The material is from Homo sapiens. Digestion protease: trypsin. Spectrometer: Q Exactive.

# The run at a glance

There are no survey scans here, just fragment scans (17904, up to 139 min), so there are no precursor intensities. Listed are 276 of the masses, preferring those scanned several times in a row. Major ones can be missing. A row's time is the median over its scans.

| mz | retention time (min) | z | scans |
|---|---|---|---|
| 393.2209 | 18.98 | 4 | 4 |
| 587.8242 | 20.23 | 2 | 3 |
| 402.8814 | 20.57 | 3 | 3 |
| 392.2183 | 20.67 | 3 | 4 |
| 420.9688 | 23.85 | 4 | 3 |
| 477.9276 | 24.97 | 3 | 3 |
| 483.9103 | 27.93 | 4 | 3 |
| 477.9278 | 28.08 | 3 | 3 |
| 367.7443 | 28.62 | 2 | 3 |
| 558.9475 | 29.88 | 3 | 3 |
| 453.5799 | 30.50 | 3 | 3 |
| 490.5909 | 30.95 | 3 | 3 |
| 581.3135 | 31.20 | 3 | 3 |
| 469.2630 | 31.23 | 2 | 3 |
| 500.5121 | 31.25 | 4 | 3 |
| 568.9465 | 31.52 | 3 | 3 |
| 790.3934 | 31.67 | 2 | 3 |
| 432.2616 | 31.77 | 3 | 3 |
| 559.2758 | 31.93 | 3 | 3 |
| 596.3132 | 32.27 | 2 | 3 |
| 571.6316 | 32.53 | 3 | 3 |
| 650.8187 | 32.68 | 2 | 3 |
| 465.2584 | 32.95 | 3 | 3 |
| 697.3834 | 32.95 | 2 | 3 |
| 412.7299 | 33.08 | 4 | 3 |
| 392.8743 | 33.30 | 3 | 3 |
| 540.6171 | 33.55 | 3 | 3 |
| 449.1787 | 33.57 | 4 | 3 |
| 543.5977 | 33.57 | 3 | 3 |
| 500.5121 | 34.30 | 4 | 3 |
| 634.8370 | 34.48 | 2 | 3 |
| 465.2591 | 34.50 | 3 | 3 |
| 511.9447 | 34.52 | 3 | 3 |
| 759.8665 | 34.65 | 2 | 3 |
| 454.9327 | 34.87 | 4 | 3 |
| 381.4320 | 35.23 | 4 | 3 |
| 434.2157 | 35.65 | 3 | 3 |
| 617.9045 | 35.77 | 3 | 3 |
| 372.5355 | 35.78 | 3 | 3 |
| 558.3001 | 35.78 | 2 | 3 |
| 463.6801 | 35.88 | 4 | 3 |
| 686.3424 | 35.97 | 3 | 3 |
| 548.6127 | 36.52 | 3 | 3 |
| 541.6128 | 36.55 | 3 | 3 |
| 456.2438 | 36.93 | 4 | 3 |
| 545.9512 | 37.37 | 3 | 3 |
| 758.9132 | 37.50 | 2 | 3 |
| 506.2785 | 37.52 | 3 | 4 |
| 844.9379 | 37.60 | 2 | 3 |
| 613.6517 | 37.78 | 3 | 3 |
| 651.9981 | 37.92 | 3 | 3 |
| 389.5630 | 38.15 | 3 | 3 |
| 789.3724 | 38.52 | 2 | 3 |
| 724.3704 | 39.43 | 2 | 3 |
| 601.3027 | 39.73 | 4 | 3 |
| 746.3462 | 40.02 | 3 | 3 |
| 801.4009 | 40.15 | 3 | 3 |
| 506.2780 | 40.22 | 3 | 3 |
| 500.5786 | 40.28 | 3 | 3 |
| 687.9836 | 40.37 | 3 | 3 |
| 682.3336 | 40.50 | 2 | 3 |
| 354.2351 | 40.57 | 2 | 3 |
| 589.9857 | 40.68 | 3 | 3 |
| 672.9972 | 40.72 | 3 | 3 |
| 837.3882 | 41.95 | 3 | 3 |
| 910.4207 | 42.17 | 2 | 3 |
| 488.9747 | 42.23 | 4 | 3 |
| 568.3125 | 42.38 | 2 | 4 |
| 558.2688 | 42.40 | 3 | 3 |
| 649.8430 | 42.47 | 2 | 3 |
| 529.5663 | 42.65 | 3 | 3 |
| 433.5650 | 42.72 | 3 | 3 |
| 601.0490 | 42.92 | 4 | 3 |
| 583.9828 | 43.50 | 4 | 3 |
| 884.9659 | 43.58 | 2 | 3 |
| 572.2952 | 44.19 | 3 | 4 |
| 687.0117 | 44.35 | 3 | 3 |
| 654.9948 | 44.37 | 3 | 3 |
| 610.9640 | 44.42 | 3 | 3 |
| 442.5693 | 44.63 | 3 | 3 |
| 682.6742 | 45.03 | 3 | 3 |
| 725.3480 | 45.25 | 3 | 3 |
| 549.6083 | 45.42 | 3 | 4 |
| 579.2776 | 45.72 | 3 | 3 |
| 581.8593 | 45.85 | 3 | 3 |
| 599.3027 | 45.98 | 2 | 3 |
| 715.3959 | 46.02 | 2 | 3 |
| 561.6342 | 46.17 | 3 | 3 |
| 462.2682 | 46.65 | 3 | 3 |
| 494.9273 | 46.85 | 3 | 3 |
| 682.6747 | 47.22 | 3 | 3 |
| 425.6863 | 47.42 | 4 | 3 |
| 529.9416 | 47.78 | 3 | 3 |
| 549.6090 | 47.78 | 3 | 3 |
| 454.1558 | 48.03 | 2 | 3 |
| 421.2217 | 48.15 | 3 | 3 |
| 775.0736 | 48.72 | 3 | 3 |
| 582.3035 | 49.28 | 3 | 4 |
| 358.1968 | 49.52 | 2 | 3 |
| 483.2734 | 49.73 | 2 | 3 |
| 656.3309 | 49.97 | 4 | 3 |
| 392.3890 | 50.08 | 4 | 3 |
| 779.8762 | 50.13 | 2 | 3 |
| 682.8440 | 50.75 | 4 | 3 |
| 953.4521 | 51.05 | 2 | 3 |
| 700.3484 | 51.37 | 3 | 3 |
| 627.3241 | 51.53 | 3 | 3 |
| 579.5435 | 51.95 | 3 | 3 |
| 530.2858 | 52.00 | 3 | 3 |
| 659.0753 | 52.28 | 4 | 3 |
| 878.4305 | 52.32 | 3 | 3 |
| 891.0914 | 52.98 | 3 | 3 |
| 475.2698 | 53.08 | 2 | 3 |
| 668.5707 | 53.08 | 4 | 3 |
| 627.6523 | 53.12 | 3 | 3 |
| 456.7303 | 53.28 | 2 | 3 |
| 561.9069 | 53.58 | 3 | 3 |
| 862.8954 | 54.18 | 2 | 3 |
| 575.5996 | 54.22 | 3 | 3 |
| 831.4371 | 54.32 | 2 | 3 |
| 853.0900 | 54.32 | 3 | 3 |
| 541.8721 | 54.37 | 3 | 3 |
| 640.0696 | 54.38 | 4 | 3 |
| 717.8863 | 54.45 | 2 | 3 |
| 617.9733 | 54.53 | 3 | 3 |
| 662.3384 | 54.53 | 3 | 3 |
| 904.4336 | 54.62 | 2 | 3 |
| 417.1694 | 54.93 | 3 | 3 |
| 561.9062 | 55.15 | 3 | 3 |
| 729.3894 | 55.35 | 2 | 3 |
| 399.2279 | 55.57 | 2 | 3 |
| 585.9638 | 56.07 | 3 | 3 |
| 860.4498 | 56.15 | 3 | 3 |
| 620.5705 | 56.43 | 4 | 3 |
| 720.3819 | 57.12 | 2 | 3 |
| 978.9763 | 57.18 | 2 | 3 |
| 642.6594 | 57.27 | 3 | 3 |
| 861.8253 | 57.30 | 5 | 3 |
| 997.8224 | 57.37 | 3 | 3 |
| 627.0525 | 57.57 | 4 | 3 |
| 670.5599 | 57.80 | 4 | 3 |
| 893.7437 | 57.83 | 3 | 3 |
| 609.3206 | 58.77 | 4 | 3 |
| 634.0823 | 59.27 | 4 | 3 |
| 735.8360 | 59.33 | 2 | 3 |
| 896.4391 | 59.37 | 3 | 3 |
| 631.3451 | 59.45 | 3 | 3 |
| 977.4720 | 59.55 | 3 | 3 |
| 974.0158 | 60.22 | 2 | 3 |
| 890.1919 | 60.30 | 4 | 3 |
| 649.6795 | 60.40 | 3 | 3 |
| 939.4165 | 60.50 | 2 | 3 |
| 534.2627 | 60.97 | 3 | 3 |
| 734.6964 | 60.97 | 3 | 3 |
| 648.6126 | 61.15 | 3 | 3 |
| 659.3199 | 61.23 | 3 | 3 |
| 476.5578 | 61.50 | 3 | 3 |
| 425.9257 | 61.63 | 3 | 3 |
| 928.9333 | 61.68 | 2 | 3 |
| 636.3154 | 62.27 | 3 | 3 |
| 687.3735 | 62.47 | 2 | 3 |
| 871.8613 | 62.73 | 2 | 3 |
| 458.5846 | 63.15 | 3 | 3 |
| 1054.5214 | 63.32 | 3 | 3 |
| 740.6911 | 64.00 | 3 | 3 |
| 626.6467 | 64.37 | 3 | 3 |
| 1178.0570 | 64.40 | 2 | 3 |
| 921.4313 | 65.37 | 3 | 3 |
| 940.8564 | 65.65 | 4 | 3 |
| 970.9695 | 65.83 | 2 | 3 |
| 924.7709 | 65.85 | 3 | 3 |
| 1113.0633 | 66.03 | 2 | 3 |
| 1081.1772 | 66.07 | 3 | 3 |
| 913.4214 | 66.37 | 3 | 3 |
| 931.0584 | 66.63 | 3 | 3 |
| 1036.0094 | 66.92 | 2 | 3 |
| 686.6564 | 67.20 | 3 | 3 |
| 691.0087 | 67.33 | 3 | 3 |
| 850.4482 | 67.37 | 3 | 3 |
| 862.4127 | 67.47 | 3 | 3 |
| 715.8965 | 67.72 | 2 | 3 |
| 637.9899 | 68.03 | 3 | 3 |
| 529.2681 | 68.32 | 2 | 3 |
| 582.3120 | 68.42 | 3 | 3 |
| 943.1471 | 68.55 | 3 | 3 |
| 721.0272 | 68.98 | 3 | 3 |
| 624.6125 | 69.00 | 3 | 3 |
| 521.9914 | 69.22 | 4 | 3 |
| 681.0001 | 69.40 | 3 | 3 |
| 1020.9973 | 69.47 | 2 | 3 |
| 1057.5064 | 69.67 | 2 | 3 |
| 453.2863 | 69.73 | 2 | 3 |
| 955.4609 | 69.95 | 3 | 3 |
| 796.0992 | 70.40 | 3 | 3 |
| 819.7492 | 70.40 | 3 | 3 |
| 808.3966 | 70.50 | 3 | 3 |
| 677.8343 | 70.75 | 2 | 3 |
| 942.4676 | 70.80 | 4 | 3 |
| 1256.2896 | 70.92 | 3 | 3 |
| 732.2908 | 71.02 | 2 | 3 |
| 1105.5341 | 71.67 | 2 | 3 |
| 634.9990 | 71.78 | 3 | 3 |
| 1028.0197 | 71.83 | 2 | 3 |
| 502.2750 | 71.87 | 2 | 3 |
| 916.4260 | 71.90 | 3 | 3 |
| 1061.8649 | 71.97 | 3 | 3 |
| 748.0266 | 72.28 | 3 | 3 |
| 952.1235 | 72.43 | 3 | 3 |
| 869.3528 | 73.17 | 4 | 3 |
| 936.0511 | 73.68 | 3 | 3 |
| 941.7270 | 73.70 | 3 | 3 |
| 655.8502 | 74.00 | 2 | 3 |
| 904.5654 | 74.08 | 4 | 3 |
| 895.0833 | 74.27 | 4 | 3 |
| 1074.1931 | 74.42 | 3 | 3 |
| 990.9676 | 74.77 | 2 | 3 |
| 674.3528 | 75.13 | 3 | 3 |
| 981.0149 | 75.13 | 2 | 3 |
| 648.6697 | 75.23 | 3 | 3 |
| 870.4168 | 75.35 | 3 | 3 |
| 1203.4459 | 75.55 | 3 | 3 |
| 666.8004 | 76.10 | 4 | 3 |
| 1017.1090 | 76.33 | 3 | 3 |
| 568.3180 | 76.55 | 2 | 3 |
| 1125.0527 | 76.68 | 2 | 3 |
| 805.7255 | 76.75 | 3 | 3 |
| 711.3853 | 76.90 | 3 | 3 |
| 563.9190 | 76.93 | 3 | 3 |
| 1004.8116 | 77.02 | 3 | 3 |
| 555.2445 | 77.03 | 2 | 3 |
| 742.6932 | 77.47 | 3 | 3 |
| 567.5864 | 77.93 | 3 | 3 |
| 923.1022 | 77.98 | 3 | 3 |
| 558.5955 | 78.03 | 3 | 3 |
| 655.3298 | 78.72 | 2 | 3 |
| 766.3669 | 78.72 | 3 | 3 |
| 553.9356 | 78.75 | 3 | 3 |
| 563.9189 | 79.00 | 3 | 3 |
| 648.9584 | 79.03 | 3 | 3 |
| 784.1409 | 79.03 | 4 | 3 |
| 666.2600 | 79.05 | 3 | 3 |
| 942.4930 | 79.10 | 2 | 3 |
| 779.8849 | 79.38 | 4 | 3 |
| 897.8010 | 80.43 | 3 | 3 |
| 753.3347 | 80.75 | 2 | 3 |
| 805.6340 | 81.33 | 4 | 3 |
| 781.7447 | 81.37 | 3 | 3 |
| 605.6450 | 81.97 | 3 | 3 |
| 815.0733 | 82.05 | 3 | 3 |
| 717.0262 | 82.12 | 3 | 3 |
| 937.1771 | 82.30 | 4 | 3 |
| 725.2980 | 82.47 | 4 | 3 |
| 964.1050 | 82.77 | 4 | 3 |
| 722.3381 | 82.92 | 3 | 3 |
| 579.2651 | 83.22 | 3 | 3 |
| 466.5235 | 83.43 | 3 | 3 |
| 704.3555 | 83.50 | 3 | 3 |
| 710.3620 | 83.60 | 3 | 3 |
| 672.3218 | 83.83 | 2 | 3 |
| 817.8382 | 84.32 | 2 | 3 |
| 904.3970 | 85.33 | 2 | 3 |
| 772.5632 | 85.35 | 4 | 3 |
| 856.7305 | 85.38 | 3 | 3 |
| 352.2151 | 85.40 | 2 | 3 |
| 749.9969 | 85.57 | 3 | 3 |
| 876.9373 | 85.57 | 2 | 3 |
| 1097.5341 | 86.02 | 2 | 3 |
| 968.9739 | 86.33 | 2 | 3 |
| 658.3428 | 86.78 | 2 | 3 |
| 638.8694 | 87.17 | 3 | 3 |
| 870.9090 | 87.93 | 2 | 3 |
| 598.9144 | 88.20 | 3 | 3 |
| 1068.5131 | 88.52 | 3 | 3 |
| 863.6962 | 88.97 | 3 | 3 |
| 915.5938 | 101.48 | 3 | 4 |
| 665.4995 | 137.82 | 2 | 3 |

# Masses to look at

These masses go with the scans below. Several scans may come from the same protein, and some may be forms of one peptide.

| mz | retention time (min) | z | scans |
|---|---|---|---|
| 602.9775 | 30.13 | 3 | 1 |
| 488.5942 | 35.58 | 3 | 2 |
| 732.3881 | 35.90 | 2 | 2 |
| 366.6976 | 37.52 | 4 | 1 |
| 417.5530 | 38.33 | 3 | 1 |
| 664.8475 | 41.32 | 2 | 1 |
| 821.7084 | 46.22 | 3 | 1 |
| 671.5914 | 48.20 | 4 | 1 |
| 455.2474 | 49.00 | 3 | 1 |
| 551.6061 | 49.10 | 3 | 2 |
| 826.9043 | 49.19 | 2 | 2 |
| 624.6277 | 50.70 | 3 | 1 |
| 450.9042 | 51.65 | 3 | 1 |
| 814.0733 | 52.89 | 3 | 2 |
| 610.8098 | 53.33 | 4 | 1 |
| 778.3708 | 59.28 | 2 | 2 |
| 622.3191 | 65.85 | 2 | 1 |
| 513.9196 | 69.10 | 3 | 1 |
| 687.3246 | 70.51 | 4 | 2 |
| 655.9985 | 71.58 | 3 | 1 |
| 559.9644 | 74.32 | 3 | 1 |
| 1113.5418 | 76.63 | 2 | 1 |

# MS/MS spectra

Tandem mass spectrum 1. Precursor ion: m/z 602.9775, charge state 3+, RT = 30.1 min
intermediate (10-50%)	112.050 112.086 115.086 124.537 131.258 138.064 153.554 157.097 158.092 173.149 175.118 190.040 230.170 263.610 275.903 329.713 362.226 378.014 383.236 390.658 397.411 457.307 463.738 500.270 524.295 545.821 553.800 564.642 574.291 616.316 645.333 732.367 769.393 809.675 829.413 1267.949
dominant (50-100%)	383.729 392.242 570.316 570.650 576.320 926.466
Peptide: (+229.16)-ARSRT(+79.97)PPSAPSQSR (confidence 95%)
Identified fragments: 112.086 [immonium R-NH3], 158.092 [y1-NH3], 175.118 [y1], 230.170 [cleaved tag], 392.242 [b5-H3PO4++], 457.307 [b2], 463.738 [y9++], 570.316 [prec-H3PO4+++], 570.650 [prec-H3PO4+++ isotope], 574.291 [y5], 645.333 [y6], 732.367 [y7], 829.413 [y8], 926.466 [y9]

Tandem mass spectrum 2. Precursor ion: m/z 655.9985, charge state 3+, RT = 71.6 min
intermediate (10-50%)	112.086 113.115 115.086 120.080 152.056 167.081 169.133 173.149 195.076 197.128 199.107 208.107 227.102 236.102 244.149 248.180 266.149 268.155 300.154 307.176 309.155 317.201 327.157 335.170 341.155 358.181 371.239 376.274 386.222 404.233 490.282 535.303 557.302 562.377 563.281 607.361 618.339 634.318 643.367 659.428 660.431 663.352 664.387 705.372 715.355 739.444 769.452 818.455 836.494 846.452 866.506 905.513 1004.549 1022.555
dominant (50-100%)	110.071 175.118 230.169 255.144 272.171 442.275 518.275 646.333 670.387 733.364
Peptide: (+229.16)-SSNQSISS(+79.97)PVLDAVPR (confidence 65%) or (+229.16)-SSNQSIS(+79.97)SPVLDAVPR (confidence 30%)
The site of the modification is ambiguous.
Identified fragments (first sequence): 112.086 [immonium R-NH3], 169.133 [PV-CO internal], 175.118 [y1], 197.128 [PV internal], 230.169 [cleaved tag], 255.144 [y2-NH3], 272.171 [y2], 300.154 [LDA internal], 317.201 [b1], 371.239 [y3], 386.222 [b2-H2O], 404.233 [b2], 442.275 [y4], 490.282 [a3], 518.275 [b3], 557.302 [y5], 618.339 [a4], 646.333 [b4], 670.387 [y6], 705.372 [a5], 715.355 [b5-H2O], 733.364 [b5], 769.452 [y7], 818.455 [a6], 846.452 [b6], 866.506 [y8], 1022.555 [y10-H3PO4]

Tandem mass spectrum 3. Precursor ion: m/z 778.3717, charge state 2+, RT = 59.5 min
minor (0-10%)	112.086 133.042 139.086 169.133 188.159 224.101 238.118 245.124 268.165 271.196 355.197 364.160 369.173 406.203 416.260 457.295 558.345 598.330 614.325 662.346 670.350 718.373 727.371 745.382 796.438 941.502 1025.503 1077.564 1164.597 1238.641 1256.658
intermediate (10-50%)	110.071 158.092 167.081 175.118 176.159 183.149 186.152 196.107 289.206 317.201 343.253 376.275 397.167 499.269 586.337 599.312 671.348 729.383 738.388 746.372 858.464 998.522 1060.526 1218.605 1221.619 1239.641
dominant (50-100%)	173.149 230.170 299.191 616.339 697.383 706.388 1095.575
Peptide: (+229.16)-S(+79.97)PGM(+15.99)LEPLGSSR (confidence 99%)
Identified fragments: 112.086 [immonium R-NH3], 158.092 [y1-NH3], 175.118 [y1], 230.170 [cleaved tag], 245.124 [y2-NH3], 268.165 [PLG internal], 355.197 [PLGS internal], 369.173 [a1], 397.167 [b1], 406.203 [y4], 598.330 [y6-H2O], 599.312 [y6-NH3], 616.339 [y6], 727.371 [y7-H2O], 729.383 [prec-H3PO4++], 745.382 [y7], 746.372 [prec-CH4SO++], 858.464 [y8], 941.502 [y9-CH4SO], 998.522 [y10-CH4SO], 1095.575 [y11-CH4SO]

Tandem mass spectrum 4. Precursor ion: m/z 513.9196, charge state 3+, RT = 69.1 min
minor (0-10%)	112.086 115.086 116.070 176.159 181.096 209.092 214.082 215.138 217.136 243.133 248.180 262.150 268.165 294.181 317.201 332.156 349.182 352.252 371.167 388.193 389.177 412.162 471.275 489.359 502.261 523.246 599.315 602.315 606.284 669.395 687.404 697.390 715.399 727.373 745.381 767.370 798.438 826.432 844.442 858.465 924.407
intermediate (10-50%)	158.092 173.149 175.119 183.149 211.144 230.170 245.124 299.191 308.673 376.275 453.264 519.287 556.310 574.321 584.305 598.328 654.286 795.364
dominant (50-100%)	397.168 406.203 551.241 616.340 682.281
Compared with scan 3, the neutral mass is about 15.99 Da lighter. The peaks in common include scan 3's b1, y1, y4, y6, y7 and y8.
Peptide: (+229.16)-S(+79.97)PGMLEPLGSSR (confidence 99%)
Identified fragments: 112.086 [immonium R-NH3], 158.092 [y1-NH3], 175.119 [y1], 183.149 [PL-CO internal], 211.144 [PL internal], 215.138 [LE-CO internal], 230.170 [cleaved tag], 243.133 [LE internal], 245.124 [y2-NH3], 262.150 [y2], 268.165 [PLG internal], 308.673 [y6++], 332.156 [y3-NH3], 349.182 [y3], 388.193 [y4-H2O], 389.177 [y4-NH3], 397.168 [b1], 406.203 [y4], 453.264 [b3-H3PO4], 502.261 [y5-NH3], 519.287 [y5], 523.246 [a3], 551.241 [b3], 584.305 [b4-H3PO4], 598.328 [y6-H2O], 599.315 [y6-NH3], 616.340 [y6], 654.286 [a4], 682.281 [b4], 697.390 [b5-H3PO4], 727.373 [y7-H2O], 745.381 [y7], 767.370 [a5], 795.364 [b5], 826.432 [b6-H3PO4], 858.465 [y8], 924.407 [b6]

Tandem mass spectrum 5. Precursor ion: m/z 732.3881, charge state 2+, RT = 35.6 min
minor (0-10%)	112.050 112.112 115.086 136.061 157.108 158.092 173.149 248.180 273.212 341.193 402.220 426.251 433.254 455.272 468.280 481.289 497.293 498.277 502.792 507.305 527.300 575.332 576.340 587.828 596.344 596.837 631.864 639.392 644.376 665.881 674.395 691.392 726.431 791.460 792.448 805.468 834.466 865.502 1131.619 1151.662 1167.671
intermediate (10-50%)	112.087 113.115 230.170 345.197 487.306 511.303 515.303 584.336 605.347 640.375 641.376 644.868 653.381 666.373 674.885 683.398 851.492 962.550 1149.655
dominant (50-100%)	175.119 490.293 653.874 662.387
Peptide: (+229.16)-DGLPRT(+79.97)PSRR (confidence 80%) or (+229.16)-DGLPRTPS(+79.97)RR (confidence 15%)
The site of the modification is ambiguous.
Identified fragments (first sequence): 112.087 [immonium R-NH3], 157.108 [y1-H2O], 158.092 [y1-NH3], 175.119 [y1], 230.170 [cleaved tag], 341.193 [PSR internal], 345.197 [b1], 402.220 [b2], 426.251 [b6-H3PO4++], 487.306 [a3], 497.293 [b3-H2O], 498.277 [y4-NH3], 511.303 [y9-H3PO4++], 515.303 [b3], 596.344 [b9-H3PO4++], 683.398 [prec-H3PO4++], 851.492 [b6-H3PO4]

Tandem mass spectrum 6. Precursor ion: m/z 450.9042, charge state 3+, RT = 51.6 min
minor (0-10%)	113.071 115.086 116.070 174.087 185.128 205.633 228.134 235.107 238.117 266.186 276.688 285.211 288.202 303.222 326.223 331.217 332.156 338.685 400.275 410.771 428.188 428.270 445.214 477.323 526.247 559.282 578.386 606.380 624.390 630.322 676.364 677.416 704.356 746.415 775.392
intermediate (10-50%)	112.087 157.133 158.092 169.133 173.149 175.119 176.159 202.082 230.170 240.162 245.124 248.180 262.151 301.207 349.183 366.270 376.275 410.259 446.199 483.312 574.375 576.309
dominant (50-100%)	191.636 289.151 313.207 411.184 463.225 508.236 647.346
Peptide: (+229.16)-T(+79.97)PPVALNSSR (confidence 99%)
Identified fragments: 112.087 [immonium R-NH3], 157.133 [AL-CO internal], 158.092 [y1-NH3], 174.087 [NS-CO internal], 175.119 [y1], 185.128 [AL internal], 202.082 [NS internal], 228.134 [LN internal], 230.170 [cleaved tag], 245.124 [y2-NH3], 262.151 [y2], 332.156 [y3-NH3], 349.183 [y3], 410.259 [b2-H3PO4], 411.184 [b1], 445.214 [y4-H2O], 446.199 [y4-NH3], 463.225 [y4], 508.236 [b2], 559.282 [y5-NH3], 576.309 [y5], 606.380 [b4-H3PO4], 630.322 [y6-NH3], 647.346 [y6], 676.364 [a4], 677.416 [b5-H3PO4], 704.356 [b4], 746.415 [y7], 775.392 [b5]

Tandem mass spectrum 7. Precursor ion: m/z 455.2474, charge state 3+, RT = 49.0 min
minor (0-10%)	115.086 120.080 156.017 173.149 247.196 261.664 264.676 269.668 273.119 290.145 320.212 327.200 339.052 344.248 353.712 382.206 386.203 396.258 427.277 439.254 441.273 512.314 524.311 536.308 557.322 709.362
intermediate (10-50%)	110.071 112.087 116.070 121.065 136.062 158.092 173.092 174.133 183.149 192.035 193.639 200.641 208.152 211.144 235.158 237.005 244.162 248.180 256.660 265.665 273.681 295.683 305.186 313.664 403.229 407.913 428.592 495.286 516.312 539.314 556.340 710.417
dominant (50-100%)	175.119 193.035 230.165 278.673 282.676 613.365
Peptide: (+229.16)-RTS(+79.97)PPLLDR (confidence 90%) or (+229.16)-RT(+79.97)SPPLLDR (confidence 10%)
The site of the modification is ambiguous.
Identified fragments (first sequence): 112.087 [immonium R-NH3], 158.092 [y1-NH3], 175.119 [y1], 193.639 [b1++], 235.158 [b2-H2O++], 244.162 [b2++], 273.119 [y2-NH3], 278.673 [b3-H3PO4++], 290.145 [y2], 327.200 [b4-H3PO4++], 386.203 [y3-NH3], 403.229 [y3], 439.254 [PLLD internal], 516.312 [y4], 536.308 [PPLLD internal], 556.340 [b3-H3PO4], 613.365 [y5], 710.417 [y6]

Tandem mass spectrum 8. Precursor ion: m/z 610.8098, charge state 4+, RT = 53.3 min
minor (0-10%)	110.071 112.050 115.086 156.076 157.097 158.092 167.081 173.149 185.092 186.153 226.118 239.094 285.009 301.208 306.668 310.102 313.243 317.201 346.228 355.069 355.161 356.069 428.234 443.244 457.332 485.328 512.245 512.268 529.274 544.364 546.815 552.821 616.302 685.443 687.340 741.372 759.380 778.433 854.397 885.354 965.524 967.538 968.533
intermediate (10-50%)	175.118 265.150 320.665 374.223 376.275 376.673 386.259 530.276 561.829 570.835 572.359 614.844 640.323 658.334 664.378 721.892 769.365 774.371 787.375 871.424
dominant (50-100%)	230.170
Peptide: (+229.16)-SGS(+79.97)SQELDVK(+229.16)PSASPQER (confidence 70%) or (+229.16)-SGSS(+79.97)QELDVK(+229.16)PSASPQER (confidence 30%)
The site of the modification is ambiguous.
Identified fragments (first sequence): 158.092 [y1-NH3], 175.118 [y1], 230.170 [cleaved tag], 317.201 [b1], 346.228 [a2], 355.161 [PQE internal], 374.223 [b2], 443.244 [b3-H3PO4], 512.245 [y4-NH3], 529.274 [y4], 530.276 [b4-H3PO4], 572.359 [DVK(+229.16) internal], 614.844 [y9++], 616.302 [y5], 658.334 [b5-H3PO4], 664.378 [y10++], 685.443 [LDVK(+229.16) internal], 687.340 [y6], 721.892 [y11++], 774.371 [y7], 778.433 [y12++], 787.375 [b6-H3PO4], 854.397 [y8-NH3], 871.424 [y8], 885.354 [b6]

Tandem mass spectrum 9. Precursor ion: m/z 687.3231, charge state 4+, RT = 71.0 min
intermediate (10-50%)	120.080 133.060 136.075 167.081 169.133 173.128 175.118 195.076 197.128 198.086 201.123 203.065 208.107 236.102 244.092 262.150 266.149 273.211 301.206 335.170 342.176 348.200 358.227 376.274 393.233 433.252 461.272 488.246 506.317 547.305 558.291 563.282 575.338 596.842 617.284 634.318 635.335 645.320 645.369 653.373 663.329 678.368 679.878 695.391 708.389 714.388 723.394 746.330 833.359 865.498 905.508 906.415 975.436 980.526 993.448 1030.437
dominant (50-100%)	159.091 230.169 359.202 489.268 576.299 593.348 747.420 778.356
Peptide: (+229.16)-AGMSSNQSISS(+79.97)PVLDAVPRT(+79.97)PSR (confidence 65%) or (+229.16)-AGMSSNQSIS(+79.97)SPVLDAVPRT(+79.97)PSR (confidence 20%) or (+229.16)-AGMSSNQS(+79.97)ISSPVLDAVPRT(+79.97)PSR (confidence 10%)
The site of the modification is ambiguous.
Identified fragments (first sequence): 175.118 [y1], 230.169 [cleaved tag], 262.150 [y2], 273.211 [a1], 301.206 [b1], 342.176 [y3-NH3], 348.200 [y6-H3PO4++], 358.227 [b2], 359.202 [y3], 433.252 [y8-H3PO4++], 461.272 [a3], 489.268 [b3], 547.305 [y10-H3PO4++], 558.291 [b4-H2O], 576.299 [b4], 596.842 [y11-H3PO4++], 635.335 [a5], 645.320 [b5-H2O], 645.369 [y12-H3PO4++], 663.329 [b5], 695.391 [y6-H3PO4], 865.498 [y8-H3PO4], 975.436 [b8-NH3], 980.526 [y9-H3PO4]

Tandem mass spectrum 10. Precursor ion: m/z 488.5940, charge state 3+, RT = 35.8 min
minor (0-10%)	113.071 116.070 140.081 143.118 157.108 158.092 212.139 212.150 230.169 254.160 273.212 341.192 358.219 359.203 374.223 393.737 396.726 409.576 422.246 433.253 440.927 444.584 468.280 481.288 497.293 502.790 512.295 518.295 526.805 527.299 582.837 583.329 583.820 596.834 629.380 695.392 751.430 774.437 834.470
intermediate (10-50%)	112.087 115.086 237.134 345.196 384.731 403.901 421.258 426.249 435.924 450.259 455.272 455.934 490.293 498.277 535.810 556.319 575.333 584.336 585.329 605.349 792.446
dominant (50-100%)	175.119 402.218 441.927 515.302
Peptide: (+229.16)-DGLPRT(+79.97)PSRR (confidence 70%) or (+229.16)-DGLPRTPS(+79.97)RR (confidence 30%)
The site of the modification is ambiguous.
Identified fragments (first sequence): 112.087 [immonium R-NH3], 157.108 [y1-H2O], 158.092 [y1-NH3], 175.119 [y1], 230.169 [cleaved tag], 341.192 [PSR internal], 345.196 [b1], 374.223 [a2], 384.731 [b5++], 402.218 [b2], 426.249 [b6-H3PO4++], 455.934 [prec-H3PO4+++], 497.293 [b3-H2O], 498.277 [y4-NH3], 515.302 [b3], 518.295 [b8-H3PO4++], 751.430 [b5-NH3]

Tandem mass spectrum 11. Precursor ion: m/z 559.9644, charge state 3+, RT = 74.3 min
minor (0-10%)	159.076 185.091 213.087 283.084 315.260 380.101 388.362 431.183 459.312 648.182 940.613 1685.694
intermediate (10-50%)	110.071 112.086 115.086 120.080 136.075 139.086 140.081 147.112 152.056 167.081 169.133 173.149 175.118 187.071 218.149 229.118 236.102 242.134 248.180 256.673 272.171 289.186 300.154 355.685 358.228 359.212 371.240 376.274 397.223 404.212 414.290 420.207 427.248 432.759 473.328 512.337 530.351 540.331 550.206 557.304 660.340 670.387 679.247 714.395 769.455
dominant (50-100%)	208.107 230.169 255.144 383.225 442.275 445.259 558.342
Peptide: (+229.16)-QSISS(+79.97)PVLDAVPR (confidence 65%) or (+229.16)-QSIS(+79.97)SPVLDAVPR (confidence 30%)
The site of the modification is ambiguous.
Identified fragments (first sequence): 112.086 [immonium R-NH3], 159.076 [DA-CO internal], 175.118 [y1], 187.071 [DA internal], 229.118 [LD internal], 230.169 [cleaved tag], 255.144 [y2-NH3], 272.171 [y2], 300.154 [LDA internal], 358.228 [b1], 371.240 [y3], 427.248 [b2-H2O], 442.275 [y4], 445.259 [b2], 530.351 [a3], 540.331 [b3-H2O], 557.304 [y5], 558.342 [b3], 670.387 [y6], 714.395 [b5-H3PO4], 769.455 [y7]

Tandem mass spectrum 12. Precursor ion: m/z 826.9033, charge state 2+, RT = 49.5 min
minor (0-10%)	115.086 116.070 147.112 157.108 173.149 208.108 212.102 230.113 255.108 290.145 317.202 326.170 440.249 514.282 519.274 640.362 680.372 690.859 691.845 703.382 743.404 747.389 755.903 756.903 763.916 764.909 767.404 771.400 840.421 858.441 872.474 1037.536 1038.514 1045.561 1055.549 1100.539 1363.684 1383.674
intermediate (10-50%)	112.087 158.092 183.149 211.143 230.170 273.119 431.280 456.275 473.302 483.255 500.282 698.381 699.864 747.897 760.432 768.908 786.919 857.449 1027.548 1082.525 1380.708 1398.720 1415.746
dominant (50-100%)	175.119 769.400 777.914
Peptide: (+229.16)-SRPSMS(+79.97)PTPLDR (confidence 95%)
Identified fragments: 112.087 [immonium R-NH3], 157.108 [y1-H2O], 158.092 [y1-NH3], 175.119 [y1], 183.149 [PL-CO internal], 211.143 [PL internal], 230.170 [cleaved tag], 273.119 [y2-NH3], 290.145 [y2], 317.202 [b1], 326.170 [PLD internal], 456.275 [b2-NH3], 473.302 [b2], 483.255 [y4-NH3], 500.282 [y4], 640.362 [b4-NH3], 680.372 [y6-H2O], 690.859 [b11-H3PO4++], 698.381 [y6], 767.404 [y7-H3PO4], 771.400 [b5-NH3], 777.914 [prec-H3PO4++], 857.449 [b6-H3PO4], 1055.549 [b8-H3PO4], 1082.525 [y10-H3PO4], 1380.708 [b11-H3PO4]

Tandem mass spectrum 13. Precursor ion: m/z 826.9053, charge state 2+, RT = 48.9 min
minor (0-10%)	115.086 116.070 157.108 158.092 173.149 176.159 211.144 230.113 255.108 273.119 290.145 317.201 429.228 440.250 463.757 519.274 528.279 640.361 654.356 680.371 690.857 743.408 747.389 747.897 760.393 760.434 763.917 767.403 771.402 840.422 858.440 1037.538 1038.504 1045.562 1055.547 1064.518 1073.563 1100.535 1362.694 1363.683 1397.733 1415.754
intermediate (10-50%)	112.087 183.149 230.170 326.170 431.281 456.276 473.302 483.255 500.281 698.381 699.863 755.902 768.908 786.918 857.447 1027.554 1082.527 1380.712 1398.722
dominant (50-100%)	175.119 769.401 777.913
The same precursor as scan 12. Shared peaks include that scan's b1, b2, y1, y2, y4 and y6.
Peptide: (+229.16)-SRPSMS(+79.97)PTPLDR (confidence 99%)
Identified fragments: 112.087 [immonium R-NH3], 157.108 [y1-H2O], 158.092 [y1-NH3], 175.119 [y1], 183.149 [PL-CO internal], 211.144 [PL internal], 230.170 [cleaved tag], 273.119 [y2-NH3], 290.145 [y2], 317.201 [b1], 326.170 [PLD internal], 429.228 [b6-H3PO4++], 456.276 [b2-NH3], 473.302 [b2], 483.255 [y4-NH3], 500.281 [y4], 528.279 [b8-H3PO4++], 640.361 [b4-NH3], 680.371 [y6-H2O], 690.857 [b11-H3PO4++], 698.381 [y6], 767.403 [y7-H3PO4], 771.402 [b5-NH3], 777.913 [prec-H3PO4++], 857.447 [b6-H3PO4], 1055.547 [b8-H3PO4], 1082.527 [y10-H3PO4], 1380.712 [b11-H3PO4]

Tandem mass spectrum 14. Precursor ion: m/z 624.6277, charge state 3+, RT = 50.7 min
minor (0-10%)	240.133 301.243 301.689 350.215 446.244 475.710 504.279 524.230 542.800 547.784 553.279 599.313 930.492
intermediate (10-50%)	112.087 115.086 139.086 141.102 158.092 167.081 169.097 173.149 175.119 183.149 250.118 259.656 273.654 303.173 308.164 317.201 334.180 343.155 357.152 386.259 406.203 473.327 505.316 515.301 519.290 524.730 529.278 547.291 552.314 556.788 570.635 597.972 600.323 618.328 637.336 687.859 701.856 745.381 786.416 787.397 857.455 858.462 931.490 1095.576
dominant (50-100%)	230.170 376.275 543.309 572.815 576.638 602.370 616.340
Against scan 3, the neutral mass is about 316.13 Da heavier. Recurring here: that scan's y1, y4, y6, y7 and y8.
Peptide: (+229.16)-C(+57.02)RS(+79.97)PGM(+15.99)LEPLGSSR (confidence 99%)
Identified fragments: 112.087 [immonium R-NH3], 158.092 [y1-NH3], 175.119 [y1], 230.170 [cleaved tag], 273.654 [b2++], 308.164 [b3-H3PO4++], 357.152 [b3++], 406.203 [y4], 519.290 [y5], 529.278 [b2-NH3], 599.313 [y6-NH3], 616.340 [y6], 745.381 [y7], 858.462 [y8], 1095.576 [y11-CH4SO]

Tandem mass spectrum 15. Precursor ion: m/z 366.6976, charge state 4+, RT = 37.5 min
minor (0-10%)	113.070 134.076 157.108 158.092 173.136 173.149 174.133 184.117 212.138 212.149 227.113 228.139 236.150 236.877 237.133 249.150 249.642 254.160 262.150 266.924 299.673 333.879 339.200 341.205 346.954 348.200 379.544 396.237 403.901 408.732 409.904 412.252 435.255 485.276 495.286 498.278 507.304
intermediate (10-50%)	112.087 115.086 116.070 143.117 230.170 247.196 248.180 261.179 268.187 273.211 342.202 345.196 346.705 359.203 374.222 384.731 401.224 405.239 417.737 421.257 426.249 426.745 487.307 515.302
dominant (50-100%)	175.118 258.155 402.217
Peptide: (+229.16)-DGLPRT(+79.97)PSRR (confidence 98%)
Identified fragments: 112.087 [immonium R-NH3], 157.108 [y1-H2O], 158.092 [y1-NH3], 175.118 [y1], 230.170 [cleaved tag], 249.150 [y4-H2O++], 249.642 [y4-NH3++], 254.160 [PR internal], 258.155 [y4++], 299.673 [y5-H3PO4++], 342.202 [prec-H3PO4++++], 345.196 [b1], 374.222 [a2], 384.731 [b5++], 401.224 [y3-NH3], 402.217 [b2], 426.249 [b6-H3PO4++], 487.307 [a3], 498.278 [y4-NH3], 515.302 [b3]

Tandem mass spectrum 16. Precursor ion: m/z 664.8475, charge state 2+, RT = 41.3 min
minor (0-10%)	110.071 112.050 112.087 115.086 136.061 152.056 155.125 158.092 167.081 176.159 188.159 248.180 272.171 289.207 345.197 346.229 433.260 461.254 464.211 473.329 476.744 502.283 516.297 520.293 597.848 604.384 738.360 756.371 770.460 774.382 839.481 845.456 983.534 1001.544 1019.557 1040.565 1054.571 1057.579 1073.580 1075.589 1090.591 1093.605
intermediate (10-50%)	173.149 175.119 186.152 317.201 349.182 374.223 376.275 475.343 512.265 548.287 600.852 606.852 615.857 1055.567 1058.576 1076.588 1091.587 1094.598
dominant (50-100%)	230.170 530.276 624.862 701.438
Peptide: (+229.16)-SGSS(+79.97)PEVK(+229.16) (confidence 99%)
Identified fragments: 230.170 [cleaved tag], 289.207 [a1], 317.201 [b1], 346.229 [a2], 374.223 [b2], 376.275 [y1], 433.260 [a3], 461.254 [b3], 475.343 [y2], 530.276 [b4-H3PO4], 604.384 [y3], 615.857 [prec-H3PO4++], 701.438 [y4], 756.371 [b6-H3PO4], 770.460 [y5-H3PO4]

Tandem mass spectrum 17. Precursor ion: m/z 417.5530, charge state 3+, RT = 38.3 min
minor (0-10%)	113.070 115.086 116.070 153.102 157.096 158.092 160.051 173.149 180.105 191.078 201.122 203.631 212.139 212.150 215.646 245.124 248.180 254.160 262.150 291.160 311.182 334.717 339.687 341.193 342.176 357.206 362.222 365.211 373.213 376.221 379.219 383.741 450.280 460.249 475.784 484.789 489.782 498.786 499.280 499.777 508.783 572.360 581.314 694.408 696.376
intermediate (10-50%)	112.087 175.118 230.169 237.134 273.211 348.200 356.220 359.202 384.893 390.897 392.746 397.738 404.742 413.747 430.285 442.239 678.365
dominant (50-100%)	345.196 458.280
Peptide: (+229.16)-DIPRT(+79.97)PSR (confidence 99%)
Identified fragments: 112.087 [immonium R-NH3], 158.092 [y1-NH3], 175.118 [y1], 180.105 [y3++], 230.169 [cleaved tag], 245.124 [y2-NH3], 254.160 [PR internal], 262.150 [y2], 341.193 [y3-H2O], 342.176 [y3-NH3], 345.196 [b1], 348.200 [y6-H3PO4++], 356.220 [b4++], 359.202 [y3], 384.893 [prec-H3PO4+++], 397.738 [b5-H3PO4++], 404.742 [y7-H3PO4++], 430.285 [a2], 442.239 [y4-H3PO4], 458.280 [b2], 489.782 [b7-H3PO4++], 694.408 [b4-NH3]

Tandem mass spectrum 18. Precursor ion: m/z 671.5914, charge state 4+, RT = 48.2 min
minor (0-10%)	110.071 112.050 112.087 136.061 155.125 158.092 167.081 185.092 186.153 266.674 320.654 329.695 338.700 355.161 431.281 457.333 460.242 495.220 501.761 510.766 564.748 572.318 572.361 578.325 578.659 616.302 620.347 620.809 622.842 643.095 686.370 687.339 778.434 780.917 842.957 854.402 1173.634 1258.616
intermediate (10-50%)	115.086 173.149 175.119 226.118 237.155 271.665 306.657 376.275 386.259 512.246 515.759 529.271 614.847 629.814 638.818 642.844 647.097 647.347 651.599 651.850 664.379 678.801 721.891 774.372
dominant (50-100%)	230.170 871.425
Peptide: (+229.16)-SRS(+79.97)GSSQELDVK(+229.16)PSASPQER (confidence 85%) or (+229.16)-S(+79.97)RSGSSQELDVK(+229.16)PSASPQER (confidence 5%) or (+229.16)-SRSGS(+79.97)SQELDVK(+229.16)PSASPQER (confidence 5%)
The site of the modification is ambiguous.
Identified fragments (first sequence): 112.087 [immonium R-NH3], 158.092 [y1-NH3], 167.081 [PS-H2O internal], 175.119 [y1], 185.092 [PS internal], 226.118 [PQ internal], 230.170 [cleaved tag], 237.155 [b2++], 271.665 [b3-H3PO4++], 320.654 [b3++], 355.161 [PQE internal], 457.333 [VK(+229.16) internal], 512.246 [y4-NH3], 515.759 [b8-H3PO4++], 529.271 [y4], 564.748 [b8++], 572.361 [DVK(+229.16) internal], 614.847 [y9++], 616.302 [y5], 629.814 [b10-H3PO4++], 647.097 [prec-H3PO4++++], 647.347 [prec-H3PO4++++ isotope], 664.379 [y10++], 678.801 [b10++], 686.370 [b5-H3PO4], 687.339 [y6], 721.891 [y11++], 774.372 [y7], 778.434 [y12++], 842.957 [y13++], 854.402 [y8-NH3], 871.425 [y8], 1258.616 [b10-H3PO4]

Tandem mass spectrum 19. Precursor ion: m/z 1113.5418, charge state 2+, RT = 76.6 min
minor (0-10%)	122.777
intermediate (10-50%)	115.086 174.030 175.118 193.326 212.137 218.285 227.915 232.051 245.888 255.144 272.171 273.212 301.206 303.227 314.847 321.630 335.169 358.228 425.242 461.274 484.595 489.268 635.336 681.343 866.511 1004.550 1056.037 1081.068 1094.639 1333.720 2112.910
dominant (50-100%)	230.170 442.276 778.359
Peptide: (+229.16)-AGMSSNQSISS(+79.97)PVLDAVPR at M+1 (confidence 30%) or (+229.16)-AGMSS(+79.97)NQSISSPVLDAVPR at M+1 (confidence 20%) or (+229.16)-AGMS(+79.97)SNQSISSPVLDAVPR at M+1 (confidence 15%) or (+229.16)-AGMSSNQS(+79.97)ISSPVLDAVPR at M+1 (confidence 10%) or none of these (confidence 25%)
The site of the modification is ambiguous.
Identified fragments (first sequence): 175.118 [y1], 230.170 [cleaved tag], 255.144 [y2-NH3], 272.171 [y2], 273.212 [a1], 301.206 [b1], 358.228 [b2], 425.242 [PVLD internal], 442.276 [y4], 461.274 [a3], 489.268 [b3], 866.511 [y8]

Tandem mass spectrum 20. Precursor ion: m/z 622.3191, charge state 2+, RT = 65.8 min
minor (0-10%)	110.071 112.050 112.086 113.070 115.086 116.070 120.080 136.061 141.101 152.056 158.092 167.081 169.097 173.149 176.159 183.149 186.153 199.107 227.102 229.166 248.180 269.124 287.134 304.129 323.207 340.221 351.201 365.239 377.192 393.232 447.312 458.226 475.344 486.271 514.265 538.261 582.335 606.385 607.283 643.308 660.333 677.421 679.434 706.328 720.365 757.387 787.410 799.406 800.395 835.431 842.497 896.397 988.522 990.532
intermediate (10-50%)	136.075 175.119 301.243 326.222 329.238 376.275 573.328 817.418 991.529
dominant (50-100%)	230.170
Peptide: (+229.16)-VPLS(+79.97)AYER (confidence 99%)
Identified fragments: 112.086 [immonium R-NH3], 136.075 [immonium Y], 158.092 [y1-NH3], 175.119 [y1], 230.170 [cleaved tag], 287.134 [y2-NH3], 301.243 [a1], 329.238 [b1], 538.261 [y4], 573.328 [prec-H3PO4++], 607.283 [y5-H3PO4], 679.434 [b5-H3PO4], 720.365 [y6-H3PO4], 817.418 [y7-H3PO4], 842.497 [b6-H3PO4]

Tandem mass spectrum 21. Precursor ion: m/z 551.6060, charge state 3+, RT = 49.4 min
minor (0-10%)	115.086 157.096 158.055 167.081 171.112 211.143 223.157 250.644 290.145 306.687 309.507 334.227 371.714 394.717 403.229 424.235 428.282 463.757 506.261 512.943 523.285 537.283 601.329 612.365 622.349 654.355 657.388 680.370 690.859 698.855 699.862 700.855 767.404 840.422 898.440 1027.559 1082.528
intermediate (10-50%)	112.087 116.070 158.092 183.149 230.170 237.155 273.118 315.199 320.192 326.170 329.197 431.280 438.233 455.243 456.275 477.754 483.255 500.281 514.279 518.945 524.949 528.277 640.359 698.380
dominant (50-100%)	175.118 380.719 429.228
Same neutral mass as scan 13, at another charge and at about the same time. Recurring here: scan 13's y1, y2, y4 and y6.
Peptide: (+229.16)-SRPSMS(+79.97)PTPLDR (confidence 99%)
Identified fragments: 112.087 [immonium R-NH3], 158.092 [y1-NH3], 175.118 [y1], 183.149 [PL-CO internal], 211.143 [PL internal], 230.170 [cleaved tag], 237.155 [b2++], 250.644 [y4++], 273.118 [y2-NH3], 290.145 [y2], 320.192 [b4-H2O++], 326.170 [PLD internal], 329.197 [b4++], 394.717 [b5++], 403.229 [y3], 429.228 [b6-H3PO4++], 456.275 [b2-NH3], 477.754 [b7-H3PO4++], 483.255 [y4-NH3], 500.281 [y4], 518.945 [prec-H3PO4+++], 528.277 [b8-H3PO4++], 601.329 [y5], 640.359 [b4-NH3], 657.388 [b4], 680.370 [y6-H2O], 690.859 [b11-H3PO4++], 698.380 [y6], 767.404 [y7-H3PO4], 898.440 [y8-H3PO4], 1082.528 [y10-H3PO4]

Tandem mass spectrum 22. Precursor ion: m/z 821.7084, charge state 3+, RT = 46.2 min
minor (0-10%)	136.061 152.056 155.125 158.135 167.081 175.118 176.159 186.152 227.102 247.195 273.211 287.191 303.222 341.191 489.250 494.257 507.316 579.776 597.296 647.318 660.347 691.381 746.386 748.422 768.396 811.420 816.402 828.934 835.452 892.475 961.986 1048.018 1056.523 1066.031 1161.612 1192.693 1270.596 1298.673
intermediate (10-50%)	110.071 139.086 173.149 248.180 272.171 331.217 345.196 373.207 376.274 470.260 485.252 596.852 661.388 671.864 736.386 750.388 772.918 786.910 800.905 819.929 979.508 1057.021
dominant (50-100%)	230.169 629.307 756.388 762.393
Peptide: (+229.16)-DGSGT(+79.97)PSRHS(+79.97)LSGSSPGMK(+229.16) (confidence 50%) or (+229.16)-DGSGT(+79.97)PSRHSLS(+79.97)GSSPGMK(+229.16) (confidence 30%) or (+229.16)-DGSGTPS(+79.97)RHS(+79.97)LSGSSPGMK(+229.16) (confidence 10%) or (+229.16)-DGSGTPS(+79.97)RHSLS(+79.97)GSSPGMK(+229.16) (confidence 5%)
The site of the modification is ambiguous.
Identified fragments (first sequence): 110.071 [immonium H], 230.169 [cleaved tag], 341.191 [PSR internal], 345.196 [b1], 376.274 [y1], 485.252 [b8-H3PO4++], 489.250 [b3], 507.316 [y2], 629.307 [b5-H3PO4], 661.388 [y4], 748.422 [y5], 819.929 [y14-H3PO4++], 835.452 [y6], 892.475 [y7], 979.508 [y8], 1161.612 [y10-H3PO4], 1298.673 [y11-H3PO4]

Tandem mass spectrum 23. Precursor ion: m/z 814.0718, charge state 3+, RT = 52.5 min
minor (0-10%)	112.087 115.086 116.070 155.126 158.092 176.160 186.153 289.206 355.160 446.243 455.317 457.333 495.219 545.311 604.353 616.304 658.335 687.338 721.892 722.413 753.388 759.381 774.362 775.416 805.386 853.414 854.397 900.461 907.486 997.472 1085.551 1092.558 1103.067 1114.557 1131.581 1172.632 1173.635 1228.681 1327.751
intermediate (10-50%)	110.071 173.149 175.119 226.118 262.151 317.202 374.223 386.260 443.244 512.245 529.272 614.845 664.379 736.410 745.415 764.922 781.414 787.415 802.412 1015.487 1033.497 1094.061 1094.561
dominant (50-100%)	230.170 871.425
Against scan 18, this peptide measures about 243.14 Da lighter. Shared peaks include scan 18's y1, y4, y5, y6, y8, y9++, y10++ and y11++.
Peptide: (+229.16)-SGS(+79.97)SQELDVK(+229.16)PSASPQER (confidence 80%) or (+229.16)-SGSS(+79.97)QELDVK(+229.16)PSASPQER (confidence 15%)
The site of the modification is ambiguous.
Identified fragments (first sequence): 112.087 [immonium R-NH3], 158.092 [y1-NH3], 175.119 [y1], 226.118 [PQ internal], 230.170 [cleaved tag], 289.206 [a1], 317.202 [b1], 355.160 [PQE internal], 374.223 [b2], 443.244 [b3-H3PO4], 455.317 [K(+229.16)P internal], 457.333 [VK(+229.16) internal], 512.245 [y4-NH3], 529.272 [y4], 614.845 [y9++], 616.304 [y5], 658.335 [b5-H3PO4], 664.379 [y10++], 687.338 [y6], 721.892 [y11++], 736.410 [b10-H3PO4++], 781.414 [prec-H3PO4+++], 853.414 [y8-H2O], 854.397 [y8-NH3], 871.425 [y8], 900.461 [b7-H3PO4], 907.486 [b14-H3PO4++], 1015.487 [b8-H3PO4], 1114.557 [b9-H3PO4], 1228.681 [y9], 1327.751 [y10]

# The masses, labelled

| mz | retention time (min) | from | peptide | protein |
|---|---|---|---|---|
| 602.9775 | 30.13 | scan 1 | (+229.16)-ARSRT(+79.97)PPSAPSQSR | SRRM2 |
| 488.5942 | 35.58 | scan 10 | (+229.16)-DGLPRT(+79.97)PSRR (site uncertain) | SRRM2 |
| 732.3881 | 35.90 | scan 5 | (+229.16)-DGLPRT(+79.97)PSRR (site uncertain) | SRRM2 |
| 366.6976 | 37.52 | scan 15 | (+229.16)-DGLPRT(+79.97)PSRR | SRRM2 |
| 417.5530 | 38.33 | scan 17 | (+229.16)-DIPRT(+79.97)PSR | SRRM2 |
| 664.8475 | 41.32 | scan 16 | (+229.16)-SGSS(+79.97)PEVK(+229.16) | SRRM2 |
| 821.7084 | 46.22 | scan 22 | (+229.16)-DGSGT(+79.97)PSRHS(+79.97)LSGSSPGMK(+229.16) (site uncertain) | SRRM2 |
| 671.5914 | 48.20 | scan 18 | (+229.16)-SRS(+79.97)GSSQELDVK(+229.16)PSASPQER (site uncertain) | SRRM2 |
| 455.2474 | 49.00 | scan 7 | (+229.16)-RTS(+79.97)PPLLDR (site uncertain) | SRRM2 |
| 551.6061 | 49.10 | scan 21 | (+229.16)-SRPSMS(+79.97)PTPLDR | SRRM2 |
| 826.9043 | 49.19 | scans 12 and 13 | (+229.16)-SRPSMS(+79.97)PTPLDR | SRRM2 |
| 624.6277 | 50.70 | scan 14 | (+229.16)-C(+57.02)RS(+79.97)PGM(+15.99)LEPLGSSR | SRRM2 |
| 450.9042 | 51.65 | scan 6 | (+229.16)-T(+79.97)PPVALNSSR | SRRM2 |
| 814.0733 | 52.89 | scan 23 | (+229.16)-SGS(+79.97)SQELDVK(+229.16)PSASPQER (site uncertain) | SRRM2 |
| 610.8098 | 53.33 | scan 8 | (+229.16)-SGS(+79.97)SQELDVK(+229.16)PSASPQER (site uncertain) | SRRM2 |
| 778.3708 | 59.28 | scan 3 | (+229.16)-S(+79.97)PGM(+15.99)LEPLGSSR | SRRM2 |
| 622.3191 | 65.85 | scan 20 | (+229.16)-VPLS(+79.97)AYER | SRRM2 |
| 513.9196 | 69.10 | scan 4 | (+229.16)-S(+79.97)PGMLEPLGSSR | SRRM2 |
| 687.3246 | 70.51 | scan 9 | (+229.16)-AGMSSNQSISS(+79.97)PVLDAVPRT(+79.97)PSR (site uncertain) | SRRM2 |
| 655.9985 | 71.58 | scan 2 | (+229.16)-SSNQSISS(+79.97)PVLDAVPR (site uncertain) | SRRM2 |
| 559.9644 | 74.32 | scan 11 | (+229.16)-QSISS(+79.97)PVLDAVPR (site uncertain) | SRRM2 |
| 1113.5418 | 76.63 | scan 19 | (+229.16)-AGMSSNQSISS(+79.97)PVLDAVPR at M+1 (only a guess) | SRRM2, if the peptide is right |

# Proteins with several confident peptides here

- Scans 1, 2, 3, 4, 5, 6, 7, 8, 9, 10, 11, 12, 13, 14, 15, 16, 17, 18, 20, 21, 22 and 23: 16 peptides of Serine/arginine repetitive matrix protein 2 (SRRM2, Q9UQ35). These scans cover residues 1394-1416, 1429-1438, 1449-1475, 1537-1556, 1598-1605, 2104-2113, 2118-2143, 2385-2392 and 2396-2418 of its 2752 residues. Scan 19 may belong here too.